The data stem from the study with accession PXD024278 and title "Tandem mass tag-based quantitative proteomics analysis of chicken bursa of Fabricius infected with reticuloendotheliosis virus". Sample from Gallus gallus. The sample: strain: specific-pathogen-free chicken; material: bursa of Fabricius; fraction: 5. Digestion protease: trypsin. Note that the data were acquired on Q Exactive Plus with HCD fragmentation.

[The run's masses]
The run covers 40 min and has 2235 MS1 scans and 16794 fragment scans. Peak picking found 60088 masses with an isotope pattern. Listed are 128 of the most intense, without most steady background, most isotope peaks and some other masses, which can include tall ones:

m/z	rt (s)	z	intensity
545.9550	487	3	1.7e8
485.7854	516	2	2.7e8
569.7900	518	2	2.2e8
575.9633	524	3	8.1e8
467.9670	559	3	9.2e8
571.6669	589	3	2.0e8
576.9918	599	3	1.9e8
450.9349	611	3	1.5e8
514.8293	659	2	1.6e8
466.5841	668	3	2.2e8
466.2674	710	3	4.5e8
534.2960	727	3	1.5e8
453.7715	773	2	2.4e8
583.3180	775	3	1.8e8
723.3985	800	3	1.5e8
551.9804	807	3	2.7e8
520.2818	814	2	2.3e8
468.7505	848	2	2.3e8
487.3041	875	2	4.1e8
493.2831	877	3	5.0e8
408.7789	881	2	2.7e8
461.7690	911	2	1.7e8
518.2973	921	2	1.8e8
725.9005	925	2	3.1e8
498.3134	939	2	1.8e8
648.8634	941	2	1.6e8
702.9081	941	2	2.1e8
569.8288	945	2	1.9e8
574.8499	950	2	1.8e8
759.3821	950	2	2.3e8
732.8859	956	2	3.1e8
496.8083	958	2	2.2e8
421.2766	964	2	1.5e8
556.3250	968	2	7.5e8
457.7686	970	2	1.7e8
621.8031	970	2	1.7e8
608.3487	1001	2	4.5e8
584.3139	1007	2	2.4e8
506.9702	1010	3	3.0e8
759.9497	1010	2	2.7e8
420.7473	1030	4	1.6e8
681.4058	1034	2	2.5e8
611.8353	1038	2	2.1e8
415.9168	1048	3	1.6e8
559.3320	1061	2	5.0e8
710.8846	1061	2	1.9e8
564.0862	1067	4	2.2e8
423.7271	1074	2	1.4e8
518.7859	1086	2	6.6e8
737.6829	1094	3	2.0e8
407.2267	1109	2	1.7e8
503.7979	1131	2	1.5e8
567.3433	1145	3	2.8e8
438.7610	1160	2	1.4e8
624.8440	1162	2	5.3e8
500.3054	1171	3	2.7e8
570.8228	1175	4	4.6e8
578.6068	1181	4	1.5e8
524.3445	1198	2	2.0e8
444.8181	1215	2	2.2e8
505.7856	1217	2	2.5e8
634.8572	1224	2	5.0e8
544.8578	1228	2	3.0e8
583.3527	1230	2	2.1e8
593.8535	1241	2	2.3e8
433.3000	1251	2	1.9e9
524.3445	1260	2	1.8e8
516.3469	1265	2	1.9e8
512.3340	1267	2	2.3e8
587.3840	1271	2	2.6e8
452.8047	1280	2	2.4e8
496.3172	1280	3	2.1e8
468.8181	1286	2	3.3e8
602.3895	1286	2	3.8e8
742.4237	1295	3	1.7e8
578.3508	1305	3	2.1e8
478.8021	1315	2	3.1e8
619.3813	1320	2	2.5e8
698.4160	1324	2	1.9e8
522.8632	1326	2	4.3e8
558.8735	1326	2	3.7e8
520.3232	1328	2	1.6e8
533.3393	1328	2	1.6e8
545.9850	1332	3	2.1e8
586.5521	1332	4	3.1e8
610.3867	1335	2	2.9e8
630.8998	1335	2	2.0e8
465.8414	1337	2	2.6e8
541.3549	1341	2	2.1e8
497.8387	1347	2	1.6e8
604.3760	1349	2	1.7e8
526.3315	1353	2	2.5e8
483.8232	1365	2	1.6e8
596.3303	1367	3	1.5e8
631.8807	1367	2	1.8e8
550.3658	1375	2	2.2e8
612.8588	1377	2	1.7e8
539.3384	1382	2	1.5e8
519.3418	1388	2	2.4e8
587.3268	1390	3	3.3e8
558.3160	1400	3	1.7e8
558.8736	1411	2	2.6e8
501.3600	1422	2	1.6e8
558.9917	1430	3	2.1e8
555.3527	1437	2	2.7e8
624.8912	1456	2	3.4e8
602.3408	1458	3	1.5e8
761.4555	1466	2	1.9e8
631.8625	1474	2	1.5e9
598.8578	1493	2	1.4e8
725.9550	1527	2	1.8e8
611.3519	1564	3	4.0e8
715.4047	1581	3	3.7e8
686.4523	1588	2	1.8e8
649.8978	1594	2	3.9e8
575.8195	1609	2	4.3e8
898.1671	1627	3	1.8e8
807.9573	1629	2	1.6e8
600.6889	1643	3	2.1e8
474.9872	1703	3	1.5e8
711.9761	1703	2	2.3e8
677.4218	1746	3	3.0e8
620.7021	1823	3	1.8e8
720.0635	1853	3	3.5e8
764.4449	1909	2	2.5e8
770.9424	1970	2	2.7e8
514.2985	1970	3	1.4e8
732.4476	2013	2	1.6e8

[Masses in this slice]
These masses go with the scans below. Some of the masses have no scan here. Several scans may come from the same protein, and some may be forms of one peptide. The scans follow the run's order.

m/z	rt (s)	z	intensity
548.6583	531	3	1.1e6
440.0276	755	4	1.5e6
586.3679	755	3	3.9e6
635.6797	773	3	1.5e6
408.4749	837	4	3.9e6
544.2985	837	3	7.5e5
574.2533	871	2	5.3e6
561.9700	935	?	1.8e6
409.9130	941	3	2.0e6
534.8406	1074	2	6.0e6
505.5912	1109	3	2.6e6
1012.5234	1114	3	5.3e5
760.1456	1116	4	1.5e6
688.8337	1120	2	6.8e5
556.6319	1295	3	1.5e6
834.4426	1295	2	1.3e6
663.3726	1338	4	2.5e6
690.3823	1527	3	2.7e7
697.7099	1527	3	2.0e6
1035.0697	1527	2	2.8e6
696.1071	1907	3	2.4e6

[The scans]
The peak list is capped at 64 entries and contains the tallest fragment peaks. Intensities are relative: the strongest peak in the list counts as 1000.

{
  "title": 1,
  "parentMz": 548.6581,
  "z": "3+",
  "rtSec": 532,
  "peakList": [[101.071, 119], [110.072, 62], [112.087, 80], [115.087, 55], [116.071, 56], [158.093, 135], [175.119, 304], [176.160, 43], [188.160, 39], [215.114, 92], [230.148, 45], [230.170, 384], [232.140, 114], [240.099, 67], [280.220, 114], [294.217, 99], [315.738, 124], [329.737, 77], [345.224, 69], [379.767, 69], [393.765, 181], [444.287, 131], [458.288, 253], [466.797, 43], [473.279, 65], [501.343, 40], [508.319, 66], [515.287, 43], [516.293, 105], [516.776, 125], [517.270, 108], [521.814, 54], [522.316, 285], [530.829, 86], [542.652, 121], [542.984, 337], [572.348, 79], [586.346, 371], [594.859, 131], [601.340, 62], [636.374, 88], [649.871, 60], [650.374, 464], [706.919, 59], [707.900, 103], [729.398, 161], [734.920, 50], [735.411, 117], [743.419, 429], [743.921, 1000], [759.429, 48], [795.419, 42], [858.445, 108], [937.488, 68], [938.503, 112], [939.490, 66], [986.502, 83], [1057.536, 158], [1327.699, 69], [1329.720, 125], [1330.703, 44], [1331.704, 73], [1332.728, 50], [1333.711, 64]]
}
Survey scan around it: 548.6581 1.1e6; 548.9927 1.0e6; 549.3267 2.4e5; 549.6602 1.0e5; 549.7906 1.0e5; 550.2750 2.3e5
Assigned peaks:
ion	m/z
y1	175.119
y2	232.140
y3	345.224
y4	473.279
y5	601.340
y6	729.398
y7	858.445
y8	986.502
y9	1057.536
b1^2+	294.217
b2^2+	329.737
b3^2+	393.765
b4^2+	458.288
b5^2+	522.316
b6^2+	586.346
b7^2+	650.374
b8^2+	706.919
y1-NH3	158.093
y2-NH3	215.114
p-H2O^3+	542.652
p-NH3^3+	542.984
immonium Q	101.071
immonium R-NH3	112.087
whole tag	230.170
Best match: [TMT6plex]-K[TMT6plex]AQEQQQIGR [0.99]

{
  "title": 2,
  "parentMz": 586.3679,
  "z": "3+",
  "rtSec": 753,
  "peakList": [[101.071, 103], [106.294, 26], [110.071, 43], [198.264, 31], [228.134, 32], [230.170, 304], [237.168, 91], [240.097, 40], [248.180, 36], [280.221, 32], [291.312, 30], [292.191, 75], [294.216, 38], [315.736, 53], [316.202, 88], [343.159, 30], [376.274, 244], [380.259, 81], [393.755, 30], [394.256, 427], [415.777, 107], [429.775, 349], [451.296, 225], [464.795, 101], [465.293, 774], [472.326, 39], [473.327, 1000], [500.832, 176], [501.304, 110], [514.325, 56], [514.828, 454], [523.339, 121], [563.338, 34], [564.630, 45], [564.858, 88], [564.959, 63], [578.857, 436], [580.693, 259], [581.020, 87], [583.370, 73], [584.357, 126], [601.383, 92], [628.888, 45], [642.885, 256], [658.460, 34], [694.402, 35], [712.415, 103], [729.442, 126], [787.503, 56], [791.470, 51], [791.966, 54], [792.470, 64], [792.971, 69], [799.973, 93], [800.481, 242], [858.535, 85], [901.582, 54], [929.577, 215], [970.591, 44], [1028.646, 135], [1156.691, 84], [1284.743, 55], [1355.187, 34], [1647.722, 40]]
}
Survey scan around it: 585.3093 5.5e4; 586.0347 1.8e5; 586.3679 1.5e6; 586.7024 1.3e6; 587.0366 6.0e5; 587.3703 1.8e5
Assigned peaks:
ion	m/z
y1	376.274
y2	473.327
y2^2+	237.168
y3	601.383
y4	729.442
y7	970.591
b1^2+	294.216
b2	658.460
b3	787.503
b3^2+	394.256
b4	858.535
b4^2+	429.775
b5	929.577
b5^2+	465.293
b6	1028.646
b6^2+	514.828
b7	1156.691
b7^2+	578.857
b8^2+	642.885
y3-H2O	583.370
y3-NH3	584.357
y4-NH3	712.415
a5	901.582
p-NH3^3+	580.693
internal-VQ	228.134
internal-AEAA	343.159
immonium Q	101.071
whole tag	230.170
Best match: [TMT6plex]-K[TMT6plex]AEAAVQQPK[TMT6plex] [0.99]

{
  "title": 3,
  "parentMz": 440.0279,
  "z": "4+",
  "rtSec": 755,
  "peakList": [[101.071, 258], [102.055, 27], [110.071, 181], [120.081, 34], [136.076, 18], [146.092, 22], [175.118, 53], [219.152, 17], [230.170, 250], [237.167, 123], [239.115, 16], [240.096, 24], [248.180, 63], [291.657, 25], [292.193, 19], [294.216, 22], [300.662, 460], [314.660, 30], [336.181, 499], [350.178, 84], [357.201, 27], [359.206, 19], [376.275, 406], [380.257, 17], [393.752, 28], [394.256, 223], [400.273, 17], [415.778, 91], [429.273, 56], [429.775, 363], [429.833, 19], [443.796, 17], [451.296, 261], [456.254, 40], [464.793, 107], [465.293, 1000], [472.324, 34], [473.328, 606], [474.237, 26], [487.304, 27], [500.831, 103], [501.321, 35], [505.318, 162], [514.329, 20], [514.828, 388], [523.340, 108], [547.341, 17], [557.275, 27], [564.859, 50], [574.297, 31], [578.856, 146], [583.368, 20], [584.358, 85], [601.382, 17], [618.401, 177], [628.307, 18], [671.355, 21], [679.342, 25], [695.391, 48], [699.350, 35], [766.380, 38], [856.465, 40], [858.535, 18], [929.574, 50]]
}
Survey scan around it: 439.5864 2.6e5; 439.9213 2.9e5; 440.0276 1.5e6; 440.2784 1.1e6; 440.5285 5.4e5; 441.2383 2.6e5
The same neutral mass as scan 2, in a different charge state and at about the same time. Shared peaks include scan 2's b5, b5^2+, b6^2+, b7^2+, y1, y2, y2^2+ and y3.
Assigned peaks:
ion	m/z
y1	376.275
y2	473.328
y2^2+	237.167
y3	601.382
b1^2+	294.216
b3^2+	394.256
b4	858.535
b4^2+	429.775
b5	929.574
b5^2+	465.293
b6^2+	514.828
b7^2+	578.856
y3-NH3	584.358
immonium Q	101.071
immonium E	102.055
whole tag	230.170
Best match: [TMT6plex]-K[TMT6plex]AEAAVQQPK[TMT6plex] [0.99]

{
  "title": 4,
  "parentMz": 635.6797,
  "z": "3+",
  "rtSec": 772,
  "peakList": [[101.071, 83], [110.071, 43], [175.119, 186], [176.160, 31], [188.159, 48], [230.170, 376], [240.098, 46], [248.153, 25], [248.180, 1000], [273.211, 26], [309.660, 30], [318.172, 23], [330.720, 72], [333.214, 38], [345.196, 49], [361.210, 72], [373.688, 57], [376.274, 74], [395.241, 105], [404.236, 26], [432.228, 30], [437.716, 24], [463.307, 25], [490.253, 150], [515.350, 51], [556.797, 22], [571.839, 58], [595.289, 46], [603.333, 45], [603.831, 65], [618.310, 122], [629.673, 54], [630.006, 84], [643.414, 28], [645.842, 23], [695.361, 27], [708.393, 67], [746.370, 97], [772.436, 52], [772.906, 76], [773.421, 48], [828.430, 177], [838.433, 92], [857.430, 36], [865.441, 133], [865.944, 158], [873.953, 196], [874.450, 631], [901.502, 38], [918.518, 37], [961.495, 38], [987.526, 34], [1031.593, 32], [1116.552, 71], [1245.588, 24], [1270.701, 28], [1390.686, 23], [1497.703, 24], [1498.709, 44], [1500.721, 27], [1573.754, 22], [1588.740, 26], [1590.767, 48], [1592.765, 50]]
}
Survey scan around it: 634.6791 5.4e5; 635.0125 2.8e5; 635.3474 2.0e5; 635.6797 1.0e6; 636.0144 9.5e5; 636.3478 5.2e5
Assigned peaks:
ion	m/z
y1	175.119
y3^2+	330.720
y4^2+	395.241
y5	918.518
y6	1031.593
y9^2+	708.393
y10^2+	772.906
b1	361.210
b2	490.253
b3	618.310
b4	746.370
b7	1116.552
b8	1245.588
y2-NH3	515.350
y3-NH3	643.414
y8-NH3	1270.701
a1	333.214
p-H2O^3+	629.673
p-NH3^3+	630.006
immonium Q	101.071
whole tag	230.170
Best match: [TMT6plex]-MEQQQLEEQK[TMT6plex]R [0.99]

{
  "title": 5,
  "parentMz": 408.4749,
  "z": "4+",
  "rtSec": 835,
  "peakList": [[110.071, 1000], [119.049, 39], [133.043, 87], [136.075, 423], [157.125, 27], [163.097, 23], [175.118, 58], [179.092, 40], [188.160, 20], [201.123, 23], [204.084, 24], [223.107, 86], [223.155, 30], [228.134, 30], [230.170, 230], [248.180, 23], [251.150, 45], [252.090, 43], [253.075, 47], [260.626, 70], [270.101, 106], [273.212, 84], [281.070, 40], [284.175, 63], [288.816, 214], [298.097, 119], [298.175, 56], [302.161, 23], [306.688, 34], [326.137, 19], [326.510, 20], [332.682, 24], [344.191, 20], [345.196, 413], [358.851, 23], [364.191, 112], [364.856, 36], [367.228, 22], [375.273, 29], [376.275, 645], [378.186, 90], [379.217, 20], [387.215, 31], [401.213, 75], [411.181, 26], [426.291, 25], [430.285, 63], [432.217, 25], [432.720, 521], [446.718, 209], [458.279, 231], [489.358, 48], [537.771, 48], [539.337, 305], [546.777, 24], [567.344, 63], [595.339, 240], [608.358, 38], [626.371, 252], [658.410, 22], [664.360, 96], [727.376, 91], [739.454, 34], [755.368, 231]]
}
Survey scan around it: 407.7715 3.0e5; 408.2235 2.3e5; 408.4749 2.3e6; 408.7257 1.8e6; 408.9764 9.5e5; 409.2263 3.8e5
Assigned peaks:
ion	m/z
y1	376.275
y2	539.337
y3	626.371
y4	739.454
b1	345.196
b2	458.279
b3	595.339
b3^2+	298.175
b4	755.368
b4^2+	378.186
b5^2+	446.718
b7^2+	546.777
b7^3+	364.856
y3-H2O	608.358
b7-H2O^2+	537.771
a2	430.285
a3	567.344
a4	727.376
internal-LS	201.123
internal-LH-CO	223.155
internal-LH	251.150
internal-HC[Carbamidomethyl]-CO	270.101
internal-HC[Carbamidomethyl]	298.097
internal-LHC[Carbamidomethyl]	411.181
immonium H	110.071
immonium C(cam)	133.043
immonium Y	136.075
whole tag	230.170
Best match: [TMT6plex]-DLHC[Carbamidomethyl]HLSYK[TMT6plex] [0.99]

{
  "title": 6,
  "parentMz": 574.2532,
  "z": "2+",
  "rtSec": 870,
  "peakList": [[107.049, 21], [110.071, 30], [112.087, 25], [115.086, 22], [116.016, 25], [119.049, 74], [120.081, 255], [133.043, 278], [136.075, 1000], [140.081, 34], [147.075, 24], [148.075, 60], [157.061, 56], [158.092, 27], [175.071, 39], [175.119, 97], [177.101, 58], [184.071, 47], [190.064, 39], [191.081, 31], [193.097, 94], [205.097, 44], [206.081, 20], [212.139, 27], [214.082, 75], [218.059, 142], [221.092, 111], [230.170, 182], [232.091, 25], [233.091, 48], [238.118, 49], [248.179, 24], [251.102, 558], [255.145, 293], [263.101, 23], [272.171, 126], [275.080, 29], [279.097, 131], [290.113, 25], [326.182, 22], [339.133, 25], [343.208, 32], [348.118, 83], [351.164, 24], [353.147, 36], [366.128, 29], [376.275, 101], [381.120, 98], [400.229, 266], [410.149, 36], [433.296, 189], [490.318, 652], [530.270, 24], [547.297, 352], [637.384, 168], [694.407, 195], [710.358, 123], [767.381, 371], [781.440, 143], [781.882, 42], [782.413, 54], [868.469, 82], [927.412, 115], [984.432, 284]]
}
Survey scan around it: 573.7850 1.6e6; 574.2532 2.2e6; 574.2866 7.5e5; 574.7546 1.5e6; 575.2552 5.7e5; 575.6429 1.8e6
Assigned peaks:
ion	m/z
y1	175.119
y2	272.171
y3	343.208
y4	400.229
y5	547.297
y6	710.358
y7	767.381
y8	927.412
y9	984.432
b2	221.092
b3	381.120
y1-NH3	158.092
y2-NH3	255.145
y3-NH3	326.182
y5-NH3	530.270
a2	193.097
internal-FG-CO	177.101
internal-GC[Carbamidomethyl]-CO	190.064
internal-FG	205.097
internal-GC[Carbamidomethyl]	218.059
internal-GC[Carbamidomethyl]G	275.080
immonium R-NH3	112.087
immonium F	120.081
immonium C(cam)	133.043
immonium Y	136.075
Best match: YGC[Carbamidomethyl]GYFGAPR [0.99]

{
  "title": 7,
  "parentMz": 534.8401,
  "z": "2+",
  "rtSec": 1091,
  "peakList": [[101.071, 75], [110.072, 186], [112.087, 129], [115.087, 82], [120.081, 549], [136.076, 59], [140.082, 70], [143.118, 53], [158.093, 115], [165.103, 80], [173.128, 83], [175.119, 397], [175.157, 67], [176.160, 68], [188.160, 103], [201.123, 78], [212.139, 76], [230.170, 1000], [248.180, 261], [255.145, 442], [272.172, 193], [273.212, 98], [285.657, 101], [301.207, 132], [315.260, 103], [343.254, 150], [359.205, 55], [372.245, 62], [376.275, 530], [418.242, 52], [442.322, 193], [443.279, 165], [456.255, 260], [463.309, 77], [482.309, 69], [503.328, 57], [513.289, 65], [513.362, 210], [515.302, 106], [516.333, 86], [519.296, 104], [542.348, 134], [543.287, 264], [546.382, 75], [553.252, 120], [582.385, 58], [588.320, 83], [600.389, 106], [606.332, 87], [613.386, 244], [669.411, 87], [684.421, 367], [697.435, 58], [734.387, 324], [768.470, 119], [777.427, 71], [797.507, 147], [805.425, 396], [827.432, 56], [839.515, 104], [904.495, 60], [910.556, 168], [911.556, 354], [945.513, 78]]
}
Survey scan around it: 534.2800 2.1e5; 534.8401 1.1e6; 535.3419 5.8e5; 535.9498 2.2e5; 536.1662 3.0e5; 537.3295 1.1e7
Assigned peaks:
ion	m/z
y1	175.119
y2	272.172
y7	697.435
y8	768.470
b1	301.207
b2	372.245
b3	443.279
b4	542.348
b5	613.386
b6	684.421
b7	797.507
y1-NH3	158.093
y2-NH3	255.145
a1	273.212
immonium R-NH3	112.087
whole tag	230.170
Best match: [TMT6plex]-AAAVAALPR [0.99]

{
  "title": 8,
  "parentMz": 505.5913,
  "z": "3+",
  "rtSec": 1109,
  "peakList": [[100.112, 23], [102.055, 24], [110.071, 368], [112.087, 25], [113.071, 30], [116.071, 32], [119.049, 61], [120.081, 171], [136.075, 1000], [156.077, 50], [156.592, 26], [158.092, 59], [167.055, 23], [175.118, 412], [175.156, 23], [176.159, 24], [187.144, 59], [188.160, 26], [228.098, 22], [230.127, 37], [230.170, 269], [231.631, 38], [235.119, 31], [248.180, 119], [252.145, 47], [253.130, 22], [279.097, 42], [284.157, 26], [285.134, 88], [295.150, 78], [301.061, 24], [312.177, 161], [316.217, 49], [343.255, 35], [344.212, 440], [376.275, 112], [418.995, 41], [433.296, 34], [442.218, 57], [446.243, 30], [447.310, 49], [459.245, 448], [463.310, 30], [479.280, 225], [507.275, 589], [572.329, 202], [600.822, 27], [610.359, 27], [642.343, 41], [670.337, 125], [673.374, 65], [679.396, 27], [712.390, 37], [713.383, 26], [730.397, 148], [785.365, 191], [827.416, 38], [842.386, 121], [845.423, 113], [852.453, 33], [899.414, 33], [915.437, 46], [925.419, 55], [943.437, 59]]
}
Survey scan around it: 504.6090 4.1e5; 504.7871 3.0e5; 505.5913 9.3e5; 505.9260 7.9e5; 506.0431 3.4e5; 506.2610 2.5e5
Assigned peaks:
ion	m/z
y1	175.118
y2	312.177
y2^2+	156.592
y3	459.245
y3^2+	230.127
y4	572.329
y5	673.374
y6	730.397
y7	845.423
b1	344.212
b2	507.275
b3	670.337
b4	785.365
b5	842.386
b6	943.437
y1-NH3	158.092
y2-NH3	295.150
y3-NH3	442.218
y6-H2O	712.390
y7-H2O	827.416
b6-H2O	925.419
a1	316.217
a2	479.280
a3	642.343
a6	915.437
internal-YD	279.097
internal-FH	285.134
immonium H	110.071
immonium R-NH3	112.087
immonium F	120.081
immonium Y	136.075
whole tag	230.170
Best match: [TMT6plex]-NYYDGTIFHR [0.99]

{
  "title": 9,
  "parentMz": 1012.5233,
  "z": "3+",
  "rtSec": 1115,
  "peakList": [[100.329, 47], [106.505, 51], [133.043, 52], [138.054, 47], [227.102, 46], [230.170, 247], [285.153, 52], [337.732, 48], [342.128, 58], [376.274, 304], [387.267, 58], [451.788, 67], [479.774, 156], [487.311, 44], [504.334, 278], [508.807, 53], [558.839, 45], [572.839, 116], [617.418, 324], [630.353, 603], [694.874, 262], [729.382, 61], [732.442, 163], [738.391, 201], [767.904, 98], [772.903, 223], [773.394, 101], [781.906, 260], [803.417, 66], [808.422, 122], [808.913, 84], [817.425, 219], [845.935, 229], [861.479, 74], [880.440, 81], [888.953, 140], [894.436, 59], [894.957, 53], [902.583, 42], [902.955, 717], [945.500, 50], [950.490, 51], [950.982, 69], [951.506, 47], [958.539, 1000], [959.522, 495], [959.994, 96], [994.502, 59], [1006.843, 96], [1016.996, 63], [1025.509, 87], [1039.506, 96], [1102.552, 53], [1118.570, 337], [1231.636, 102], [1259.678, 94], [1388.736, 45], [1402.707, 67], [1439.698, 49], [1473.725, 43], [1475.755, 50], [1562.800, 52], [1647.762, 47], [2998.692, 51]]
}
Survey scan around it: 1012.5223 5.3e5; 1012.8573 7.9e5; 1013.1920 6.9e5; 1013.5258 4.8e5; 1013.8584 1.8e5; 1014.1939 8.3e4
Assigned peaks:
ion	m/z
y1	376.274
y2	504.334
y3	617.418
y4	732.442
y5	861.479
y6	958.539
y6^2+	479.774
y7	1118.570
y10	1402.707
b2^2+	337.732
b3^2+	387.267
b4^2+	451.788
b5^2+	508.807
b6^2+	572.839
b7^2+	630.353
b8	1388.736
b8^2+	694.874
b9	1475.755
b9^2+	738.391
b10	1562.800
b10^2+	781.906
b11^2+	817.425
b12^2+	845.935
b13^2+	902.955
b15^2+	1039.506
y2-NH3	487.311
b9-H2O^2+	729.382
b10-H2O^2+	772.903
b10-NH3^2+	773.394
b11-H2O^2+	808.422
b11-NH3^2+	808.913
b13-NH3^2+	894.436
b14-H2O^2+	950.490
b14-NH3^2+	950.982
p-NH3^3+	1006.843
internal-PE	227.102
internal-GNL	285.153
internal-PED	342.128
immonium C(cam)	133.043
whole tag	230.170
Best match: [TMT6plex]-SK[TMT6plex]VENQDESSAGNLC[Carbamidomethyl]PEDLQK[TMT6plex] [0.99]

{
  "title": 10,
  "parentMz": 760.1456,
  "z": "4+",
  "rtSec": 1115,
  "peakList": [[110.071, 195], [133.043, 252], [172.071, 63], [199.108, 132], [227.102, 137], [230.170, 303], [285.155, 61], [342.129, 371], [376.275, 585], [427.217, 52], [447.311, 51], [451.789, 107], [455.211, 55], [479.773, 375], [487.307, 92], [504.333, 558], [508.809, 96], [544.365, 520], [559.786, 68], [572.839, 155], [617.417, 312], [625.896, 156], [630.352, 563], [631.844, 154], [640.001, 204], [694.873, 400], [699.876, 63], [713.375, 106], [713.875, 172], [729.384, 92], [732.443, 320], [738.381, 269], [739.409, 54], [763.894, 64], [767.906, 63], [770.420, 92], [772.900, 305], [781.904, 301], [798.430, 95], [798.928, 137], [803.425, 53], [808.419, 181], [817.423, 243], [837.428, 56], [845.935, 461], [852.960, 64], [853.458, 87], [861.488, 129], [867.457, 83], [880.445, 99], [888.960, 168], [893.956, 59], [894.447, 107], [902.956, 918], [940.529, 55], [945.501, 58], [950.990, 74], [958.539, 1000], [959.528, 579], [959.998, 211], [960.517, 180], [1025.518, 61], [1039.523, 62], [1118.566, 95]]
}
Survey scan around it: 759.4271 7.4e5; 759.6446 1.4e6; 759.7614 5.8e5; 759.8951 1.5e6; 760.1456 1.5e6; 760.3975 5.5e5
Assigned peaks:
ion	m/z
y1	376.275
y2	504.333
y3	617.417
y4	732.443
y5	861.488
y6	958.539
y6^2+	479.773
y7	1118.566
y7^2+	559.786
b4^2+	451.789
b5^2+	508.809
b6^2+	572.839
b7^2+	630.352
b8^2+	694.873
b10^2+	781.904
b11^2+	817.423
b12^2+	845.935
b13^2+	902.956
y2-NH3	487.307
y6-H2O	940.529
b9-H2O^2+	729.384
b10-H2O^2+	772.900
b11-H2O^2+	808.419
b12-NH3^2+	837.428
b13-H2O^2+	893.956
b13-NH3^2+	894.447
b14-NH3^2+	950.990
internal-GN	172.071
internal-PE-CO	199.108
internal-PE	227.102
internal-GNL	285.155
internal-PED	342.129
internal-PEDL	455.211
immonium C(cam)	133.043
whole tag	230.170
Best match: [TMT6plex]-SK[TMT6plex]VENQDESSAGNLC[Carbamidomethyl]PEDLQK[TMT6plex] isolated at M+2 [0.99]

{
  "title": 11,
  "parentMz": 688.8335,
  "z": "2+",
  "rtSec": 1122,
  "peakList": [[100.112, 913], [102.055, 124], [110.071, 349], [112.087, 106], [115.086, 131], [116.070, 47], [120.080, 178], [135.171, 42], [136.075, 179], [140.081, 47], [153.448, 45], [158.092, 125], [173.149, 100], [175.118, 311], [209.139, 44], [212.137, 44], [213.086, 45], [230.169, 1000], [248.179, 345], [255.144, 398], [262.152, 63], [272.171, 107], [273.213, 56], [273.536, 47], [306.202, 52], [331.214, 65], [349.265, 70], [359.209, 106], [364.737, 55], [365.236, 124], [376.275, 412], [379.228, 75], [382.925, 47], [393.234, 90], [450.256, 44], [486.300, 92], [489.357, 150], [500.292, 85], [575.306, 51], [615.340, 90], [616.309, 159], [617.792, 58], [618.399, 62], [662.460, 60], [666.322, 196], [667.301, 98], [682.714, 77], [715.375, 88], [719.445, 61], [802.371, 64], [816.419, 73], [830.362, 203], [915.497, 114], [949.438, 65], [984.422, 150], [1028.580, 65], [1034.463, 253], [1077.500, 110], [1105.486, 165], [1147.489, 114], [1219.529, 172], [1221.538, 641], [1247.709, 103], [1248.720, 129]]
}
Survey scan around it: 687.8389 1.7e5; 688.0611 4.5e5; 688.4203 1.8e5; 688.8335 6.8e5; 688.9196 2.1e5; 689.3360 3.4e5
Compared with scan 6, the neutral mass is about 229.16 Da heavier. Shared peaks include that scan's y1, y2 and y9. Moved by the same mass: scan 6's b2 to 450.256.
Assigned peaks:
ion	m/z
y1	175.118
y2	272.171
y9	984.422
b1	393.234
b2	450.256
b4	667.301
b5	830.362
b7	1034.463
b8	1105.486
y1-NH3	158.092
y2-NH3	255.144
a1	365.236
a5	802.371
a8	1077.500
immonium R-NH3	112.087
immonium F	120.080
immonium Y	136.075
whole tag	230.169
Best match: [TMT6plex]-YGC[Carbamidomethyl]GYFGAPR [0.99]

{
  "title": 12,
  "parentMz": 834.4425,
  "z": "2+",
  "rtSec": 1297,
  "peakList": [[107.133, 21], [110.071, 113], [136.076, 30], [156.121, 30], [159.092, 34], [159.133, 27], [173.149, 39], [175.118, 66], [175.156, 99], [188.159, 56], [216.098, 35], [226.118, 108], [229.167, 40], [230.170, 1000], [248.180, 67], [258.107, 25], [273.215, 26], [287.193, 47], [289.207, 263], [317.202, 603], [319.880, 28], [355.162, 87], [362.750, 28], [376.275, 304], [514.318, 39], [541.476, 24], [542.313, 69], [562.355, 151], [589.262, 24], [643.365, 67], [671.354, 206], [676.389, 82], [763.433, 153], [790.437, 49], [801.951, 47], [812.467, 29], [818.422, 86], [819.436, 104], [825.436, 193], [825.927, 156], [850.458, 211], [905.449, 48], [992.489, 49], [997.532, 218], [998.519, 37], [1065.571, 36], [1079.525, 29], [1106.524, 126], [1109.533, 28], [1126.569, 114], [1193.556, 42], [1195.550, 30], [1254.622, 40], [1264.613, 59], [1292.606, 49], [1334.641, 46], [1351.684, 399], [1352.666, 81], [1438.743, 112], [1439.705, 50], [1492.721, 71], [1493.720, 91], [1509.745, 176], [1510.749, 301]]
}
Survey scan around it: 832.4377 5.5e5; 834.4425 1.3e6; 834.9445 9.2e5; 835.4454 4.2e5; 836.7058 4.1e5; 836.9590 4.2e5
Assigned peaks:
ion	m/z
y1	376.275
y2	562.355
y3	676.389
y4	763.433
y5	850.458
y6	997.532
y7	1126.569
y8	1254.622
y9	1351.684
b1	317.202
b3	542.313
b4	671.354
b5	818.422
b6	905.449
b7	992.489
b8	1106.524
b9	1292.606
y7-NH3	1109.533
y9-NH3	1334.641
a1	289.207
a3	514.318
a9	1264.613
p-H2O^2+	825.436
p-NH3^2+	825.927
internal-PQ	226.118
internal-QE	258.107
internal-PQE	355.162
internal-PQEFS	589.262
immonium W	159.092
whole tag	230.170
Best match: [TMT6plex]-SPQEFSSNWK[TMT6plex] [0.99]

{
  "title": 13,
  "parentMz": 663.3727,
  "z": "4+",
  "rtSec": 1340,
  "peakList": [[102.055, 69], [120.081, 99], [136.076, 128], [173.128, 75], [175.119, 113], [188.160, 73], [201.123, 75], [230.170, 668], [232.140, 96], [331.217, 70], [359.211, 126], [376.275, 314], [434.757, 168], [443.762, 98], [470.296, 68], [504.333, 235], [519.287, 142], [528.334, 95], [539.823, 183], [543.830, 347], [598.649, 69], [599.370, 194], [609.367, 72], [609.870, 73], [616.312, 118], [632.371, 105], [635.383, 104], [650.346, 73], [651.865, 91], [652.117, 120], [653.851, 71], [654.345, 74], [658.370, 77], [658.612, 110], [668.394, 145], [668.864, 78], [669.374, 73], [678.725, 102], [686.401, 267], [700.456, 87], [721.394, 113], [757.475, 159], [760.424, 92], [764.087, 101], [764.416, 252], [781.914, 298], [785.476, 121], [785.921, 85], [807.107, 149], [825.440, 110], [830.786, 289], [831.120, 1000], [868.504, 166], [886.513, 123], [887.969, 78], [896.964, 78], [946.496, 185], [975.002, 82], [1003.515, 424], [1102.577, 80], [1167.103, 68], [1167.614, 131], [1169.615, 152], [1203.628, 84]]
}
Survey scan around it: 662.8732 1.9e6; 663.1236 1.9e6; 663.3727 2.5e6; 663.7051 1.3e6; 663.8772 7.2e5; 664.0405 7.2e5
Assigned peaks: nothing assigned
Best match: no confident match

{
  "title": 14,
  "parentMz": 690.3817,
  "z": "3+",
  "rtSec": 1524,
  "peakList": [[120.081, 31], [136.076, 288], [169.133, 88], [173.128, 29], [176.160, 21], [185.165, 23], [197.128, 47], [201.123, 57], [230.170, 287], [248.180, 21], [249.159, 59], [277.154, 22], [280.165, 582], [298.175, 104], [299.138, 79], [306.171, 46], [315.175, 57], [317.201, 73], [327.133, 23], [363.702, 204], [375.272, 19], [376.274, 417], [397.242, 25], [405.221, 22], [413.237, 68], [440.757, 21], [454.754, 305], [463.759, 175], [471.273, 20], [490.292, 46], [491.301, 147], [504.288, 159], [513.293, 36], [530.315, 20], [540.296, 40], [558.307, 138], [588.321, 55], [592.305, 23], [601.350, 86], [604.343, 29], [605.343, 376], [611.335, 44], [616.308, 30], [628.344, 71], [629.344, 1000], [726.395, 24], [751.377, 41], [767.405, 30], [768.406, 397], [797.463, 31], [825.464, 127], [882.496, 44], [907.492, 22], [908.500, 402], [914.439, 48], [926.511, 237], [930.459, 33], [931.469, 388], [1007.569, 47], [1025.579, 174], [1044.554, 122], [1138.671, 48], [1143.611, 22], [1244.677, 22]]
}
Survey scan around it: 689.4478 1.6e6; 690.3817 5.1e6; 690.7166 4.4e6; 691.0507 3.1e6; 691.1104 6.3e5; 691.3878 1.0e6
Assigned peaks:
ion	m/z
y1	376.274
y2	491.301
y3	605.343
y4	768.406
y5	931.469
y6	1044.554
y7	1143.611
y8	1244.677
b1	317.201
b3	471.273
b4	558.307
b5	629.344
b6	726.395
b7	825.464
b8	926.511
b9	1025.579
b10	1138.671
y3-NH3	588.321
y4-NH3	751.377
y5-NH3	914.439
b4-H2O	540.296
b5-H2O	611.335
b8-H2O	908.500
b9-H2O	1007.569
a4	530.315
a5	601.350
internal-PV-CO	169.133
internal-VT-CO	173.128
internal-PV	197.128
internal-VT	201.123
internal-IY-CO	249.159
internal-IY	277.154
internal-PVT-H2O	280.165
internal-PVT	298.175
internal-YY-CO	299.138
internal-YY	327.133
internal-PVTV	397.242
immonium Y	136.076
whole tag	230.170
Best match: [TMT6plex]-SPGSAPVTVIYYNDK[TMT6plex] [0.99]

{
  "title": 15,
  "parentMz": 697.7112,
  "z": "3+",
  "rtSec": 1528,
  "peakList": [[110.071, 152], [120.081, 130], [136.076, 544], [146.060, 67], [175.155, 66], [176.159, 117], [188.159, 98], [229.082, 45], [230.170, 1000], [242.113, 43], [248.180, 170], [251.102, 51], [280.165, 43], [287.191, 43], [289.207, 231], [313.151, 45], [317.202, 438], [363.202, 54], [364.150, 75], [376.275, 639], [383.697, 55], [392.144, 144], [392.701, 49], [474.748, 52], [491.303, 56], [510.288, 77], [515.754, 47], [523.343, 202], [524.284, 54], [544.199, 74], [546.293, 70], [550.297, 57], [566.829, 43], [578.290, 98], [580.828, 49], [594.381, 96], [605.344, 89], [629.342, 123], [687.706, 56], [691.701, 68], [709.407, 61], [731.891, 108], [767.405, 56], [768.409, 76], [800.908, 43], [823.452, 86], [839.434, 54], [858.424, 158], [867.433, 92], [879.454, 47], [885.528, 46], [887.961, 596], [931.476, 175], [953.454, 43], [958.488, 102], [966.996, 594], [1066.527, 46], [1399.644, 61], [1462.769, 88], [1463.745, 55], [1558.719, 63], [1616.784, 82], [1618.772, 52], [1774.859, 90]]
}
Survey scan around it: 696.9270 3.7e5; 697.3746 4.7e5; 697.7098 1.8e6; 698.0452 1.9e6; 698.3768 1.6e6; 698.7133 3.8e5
Assigned peaks: nothing assigned
Best match: unknown

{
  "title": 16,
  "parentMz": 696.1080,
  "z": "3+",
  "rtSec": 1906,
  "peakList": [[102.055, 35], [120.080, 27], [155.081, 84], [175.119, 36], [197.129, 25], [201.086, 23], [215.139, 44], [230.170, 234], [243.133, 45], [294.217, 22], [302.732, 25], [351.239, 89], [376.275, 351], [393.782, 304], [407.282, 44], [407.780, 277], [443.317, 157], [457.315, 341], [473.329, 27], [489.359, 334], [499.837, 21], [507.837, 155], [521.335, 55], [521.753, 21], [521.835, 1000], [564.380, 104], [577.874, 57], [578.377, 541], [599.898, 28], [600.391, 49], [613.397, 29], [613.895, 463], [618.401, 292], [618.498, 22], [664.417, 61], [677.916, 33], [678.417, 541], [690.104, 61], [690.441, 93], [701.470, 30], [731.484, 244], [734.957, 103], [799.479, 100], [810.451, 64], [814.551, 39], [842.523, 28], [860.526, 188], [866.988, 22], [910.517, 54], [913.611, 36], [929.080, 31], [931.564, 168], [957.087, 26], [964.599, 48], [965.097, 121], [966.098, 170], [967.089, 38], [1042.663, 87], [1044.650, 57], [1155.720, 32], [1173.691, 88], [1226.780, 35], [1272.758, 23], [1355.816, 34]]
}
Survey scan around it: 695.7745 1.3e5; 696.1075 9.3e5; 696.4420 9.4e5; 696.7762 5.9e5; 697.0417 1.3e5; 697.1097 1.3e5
Assigned peaks:
ion	m/z
y1	376.275
y2	489.359
y3	618.401
y4	731.484
y5	860.526
y6	931.564
y7	1044.650
y8	1173.691
y9	1272.758
b1^2+	294.217
b2	701.470
b2^2+	351.239
b3	814.551
b3^2+	407.780
b4^2+	457.315
b5	1042.663
b5^2+	521.835
b6^2+	578.377
b7	1226.780
b7^2+	613.895
b8	1355.816
b8^2+	678.417
b9^2+	734.957
b10^2+	799.479
y3-H2O	600.391
y5-H2O	842.523
p-H2O^3+	690.104
internal-AE	201.086
internal-EL-CO	215.139
internal-EL	243.133
immonium E	102.055
whole tag	230.170
p-H2O^3+ iso1	690.441
Best match: [TMT6plex]-K[TMT6plex]NLVELAELELK[TMT6plex] [0.99]

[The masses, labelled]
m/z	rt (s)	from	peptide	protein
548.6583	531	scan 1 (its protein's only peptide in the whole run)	[TMT6plex]-K[TMT6plex]AQEQQQIGR	DDHD2 (rests on one peptide)
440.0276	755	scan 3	[TMT6plex]-K[TMT6plex]AEAAVQQPK[TMT6plex]	REXO4
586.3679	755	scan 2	[TMT6plex]-K[TMT6plex]AEAAVQQPK[TMT6plex]	REXO4
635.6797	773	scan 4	[TMT6plex]-MEQQQLEEQK[TMT6plex]R	HELLS
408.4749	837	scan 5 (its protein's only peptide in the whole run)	[TMT6plex]-DLHC[Carbamidomethyl]HLSYK[TMT6plex]	VNN2 (rests on one peptide)
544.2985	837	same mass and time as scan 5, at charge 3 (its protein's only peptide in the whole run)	[TMT6plex]-DLHC[Carbamidomethyl]HLSYK[TMT6plex]	VNN2 (rests on one peptide)
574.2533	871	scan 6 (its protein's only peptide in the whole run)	YGC[Carbamidomethyl]GYFGAPR	MIM1 (rests on one peptide)
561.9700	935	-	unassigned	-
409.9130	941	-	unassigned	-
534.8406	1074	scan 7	[TMT6plex]-AAAVAALPR	REXO4
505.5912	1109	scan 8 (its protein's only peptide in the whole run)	[TMT6plex]-NYYDGTIFHR	RING-type E3 ubiquitin-protein ligase PPIL2 (Q5ZJH3) (rests on one peptide)
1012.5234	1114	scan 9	[TMT6plex]-SK[TMT6plex]VENQDESSAGNLC[Carbamidomethyl]PEDLQK[TMT6plex]	HELLS
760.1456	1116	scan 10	[TMT6plex]-SK[TMT6plex]VENQDESSAGNLC[Carbamidomethyl]PEDLQK[TMT6plex] isolated at M+2	HELLS
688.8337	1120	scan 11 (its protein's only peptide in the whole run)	[TMT6plex]-YGC[Carbamidomethyl]GYFGAPR	MIM1 (rests on one peptide)
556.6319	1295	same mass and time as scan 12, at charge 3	[TMT6plex]-SPQEFSSNWK[TMT6plex]	REXO4
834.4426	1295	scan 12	[TMT6plex]-SPQEFSSNWK[TMT6plex]	REXO4
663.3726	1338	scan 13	unassigned	-
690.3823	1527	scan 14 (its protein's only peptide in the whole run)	[TMT6plex]-SPGSAPVTVIYYNDK[TMT6plex]	Ig-like domain-containing protein (A0A8V0ZVP0) (rests on one peptide)
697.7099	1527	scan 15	unassigned	-
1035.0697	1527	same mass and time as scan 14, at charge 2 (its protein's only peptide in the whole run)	[TMT6plex]-SPGSAPVTVIYYNDK[TMT6plex]	Ig-like domain-containing protein (A0A8V0ZVP0) (rests on one peptide)
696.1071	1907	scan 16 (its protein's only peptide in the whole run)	[TMT6plex]-K[TMT6plex]NLVELAELELK[TMT6plex]	SNX32 (rests on one peptide)

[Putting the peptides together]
- Scans 2, 3, 7 and 12: 3 peptides of RNA exonuclease 4 (REXO4, A0A8V1AHV0). These scans cover residues 37-55 and 201-210 of its 441 residues.
- Scans 4, 9 and 10: 2 peptides of Proliferation-associated SNF2-like protein (HELLS, A0A8V0ZLT5). These scans cover residues 99-109 and 168-188 of its 853 residues.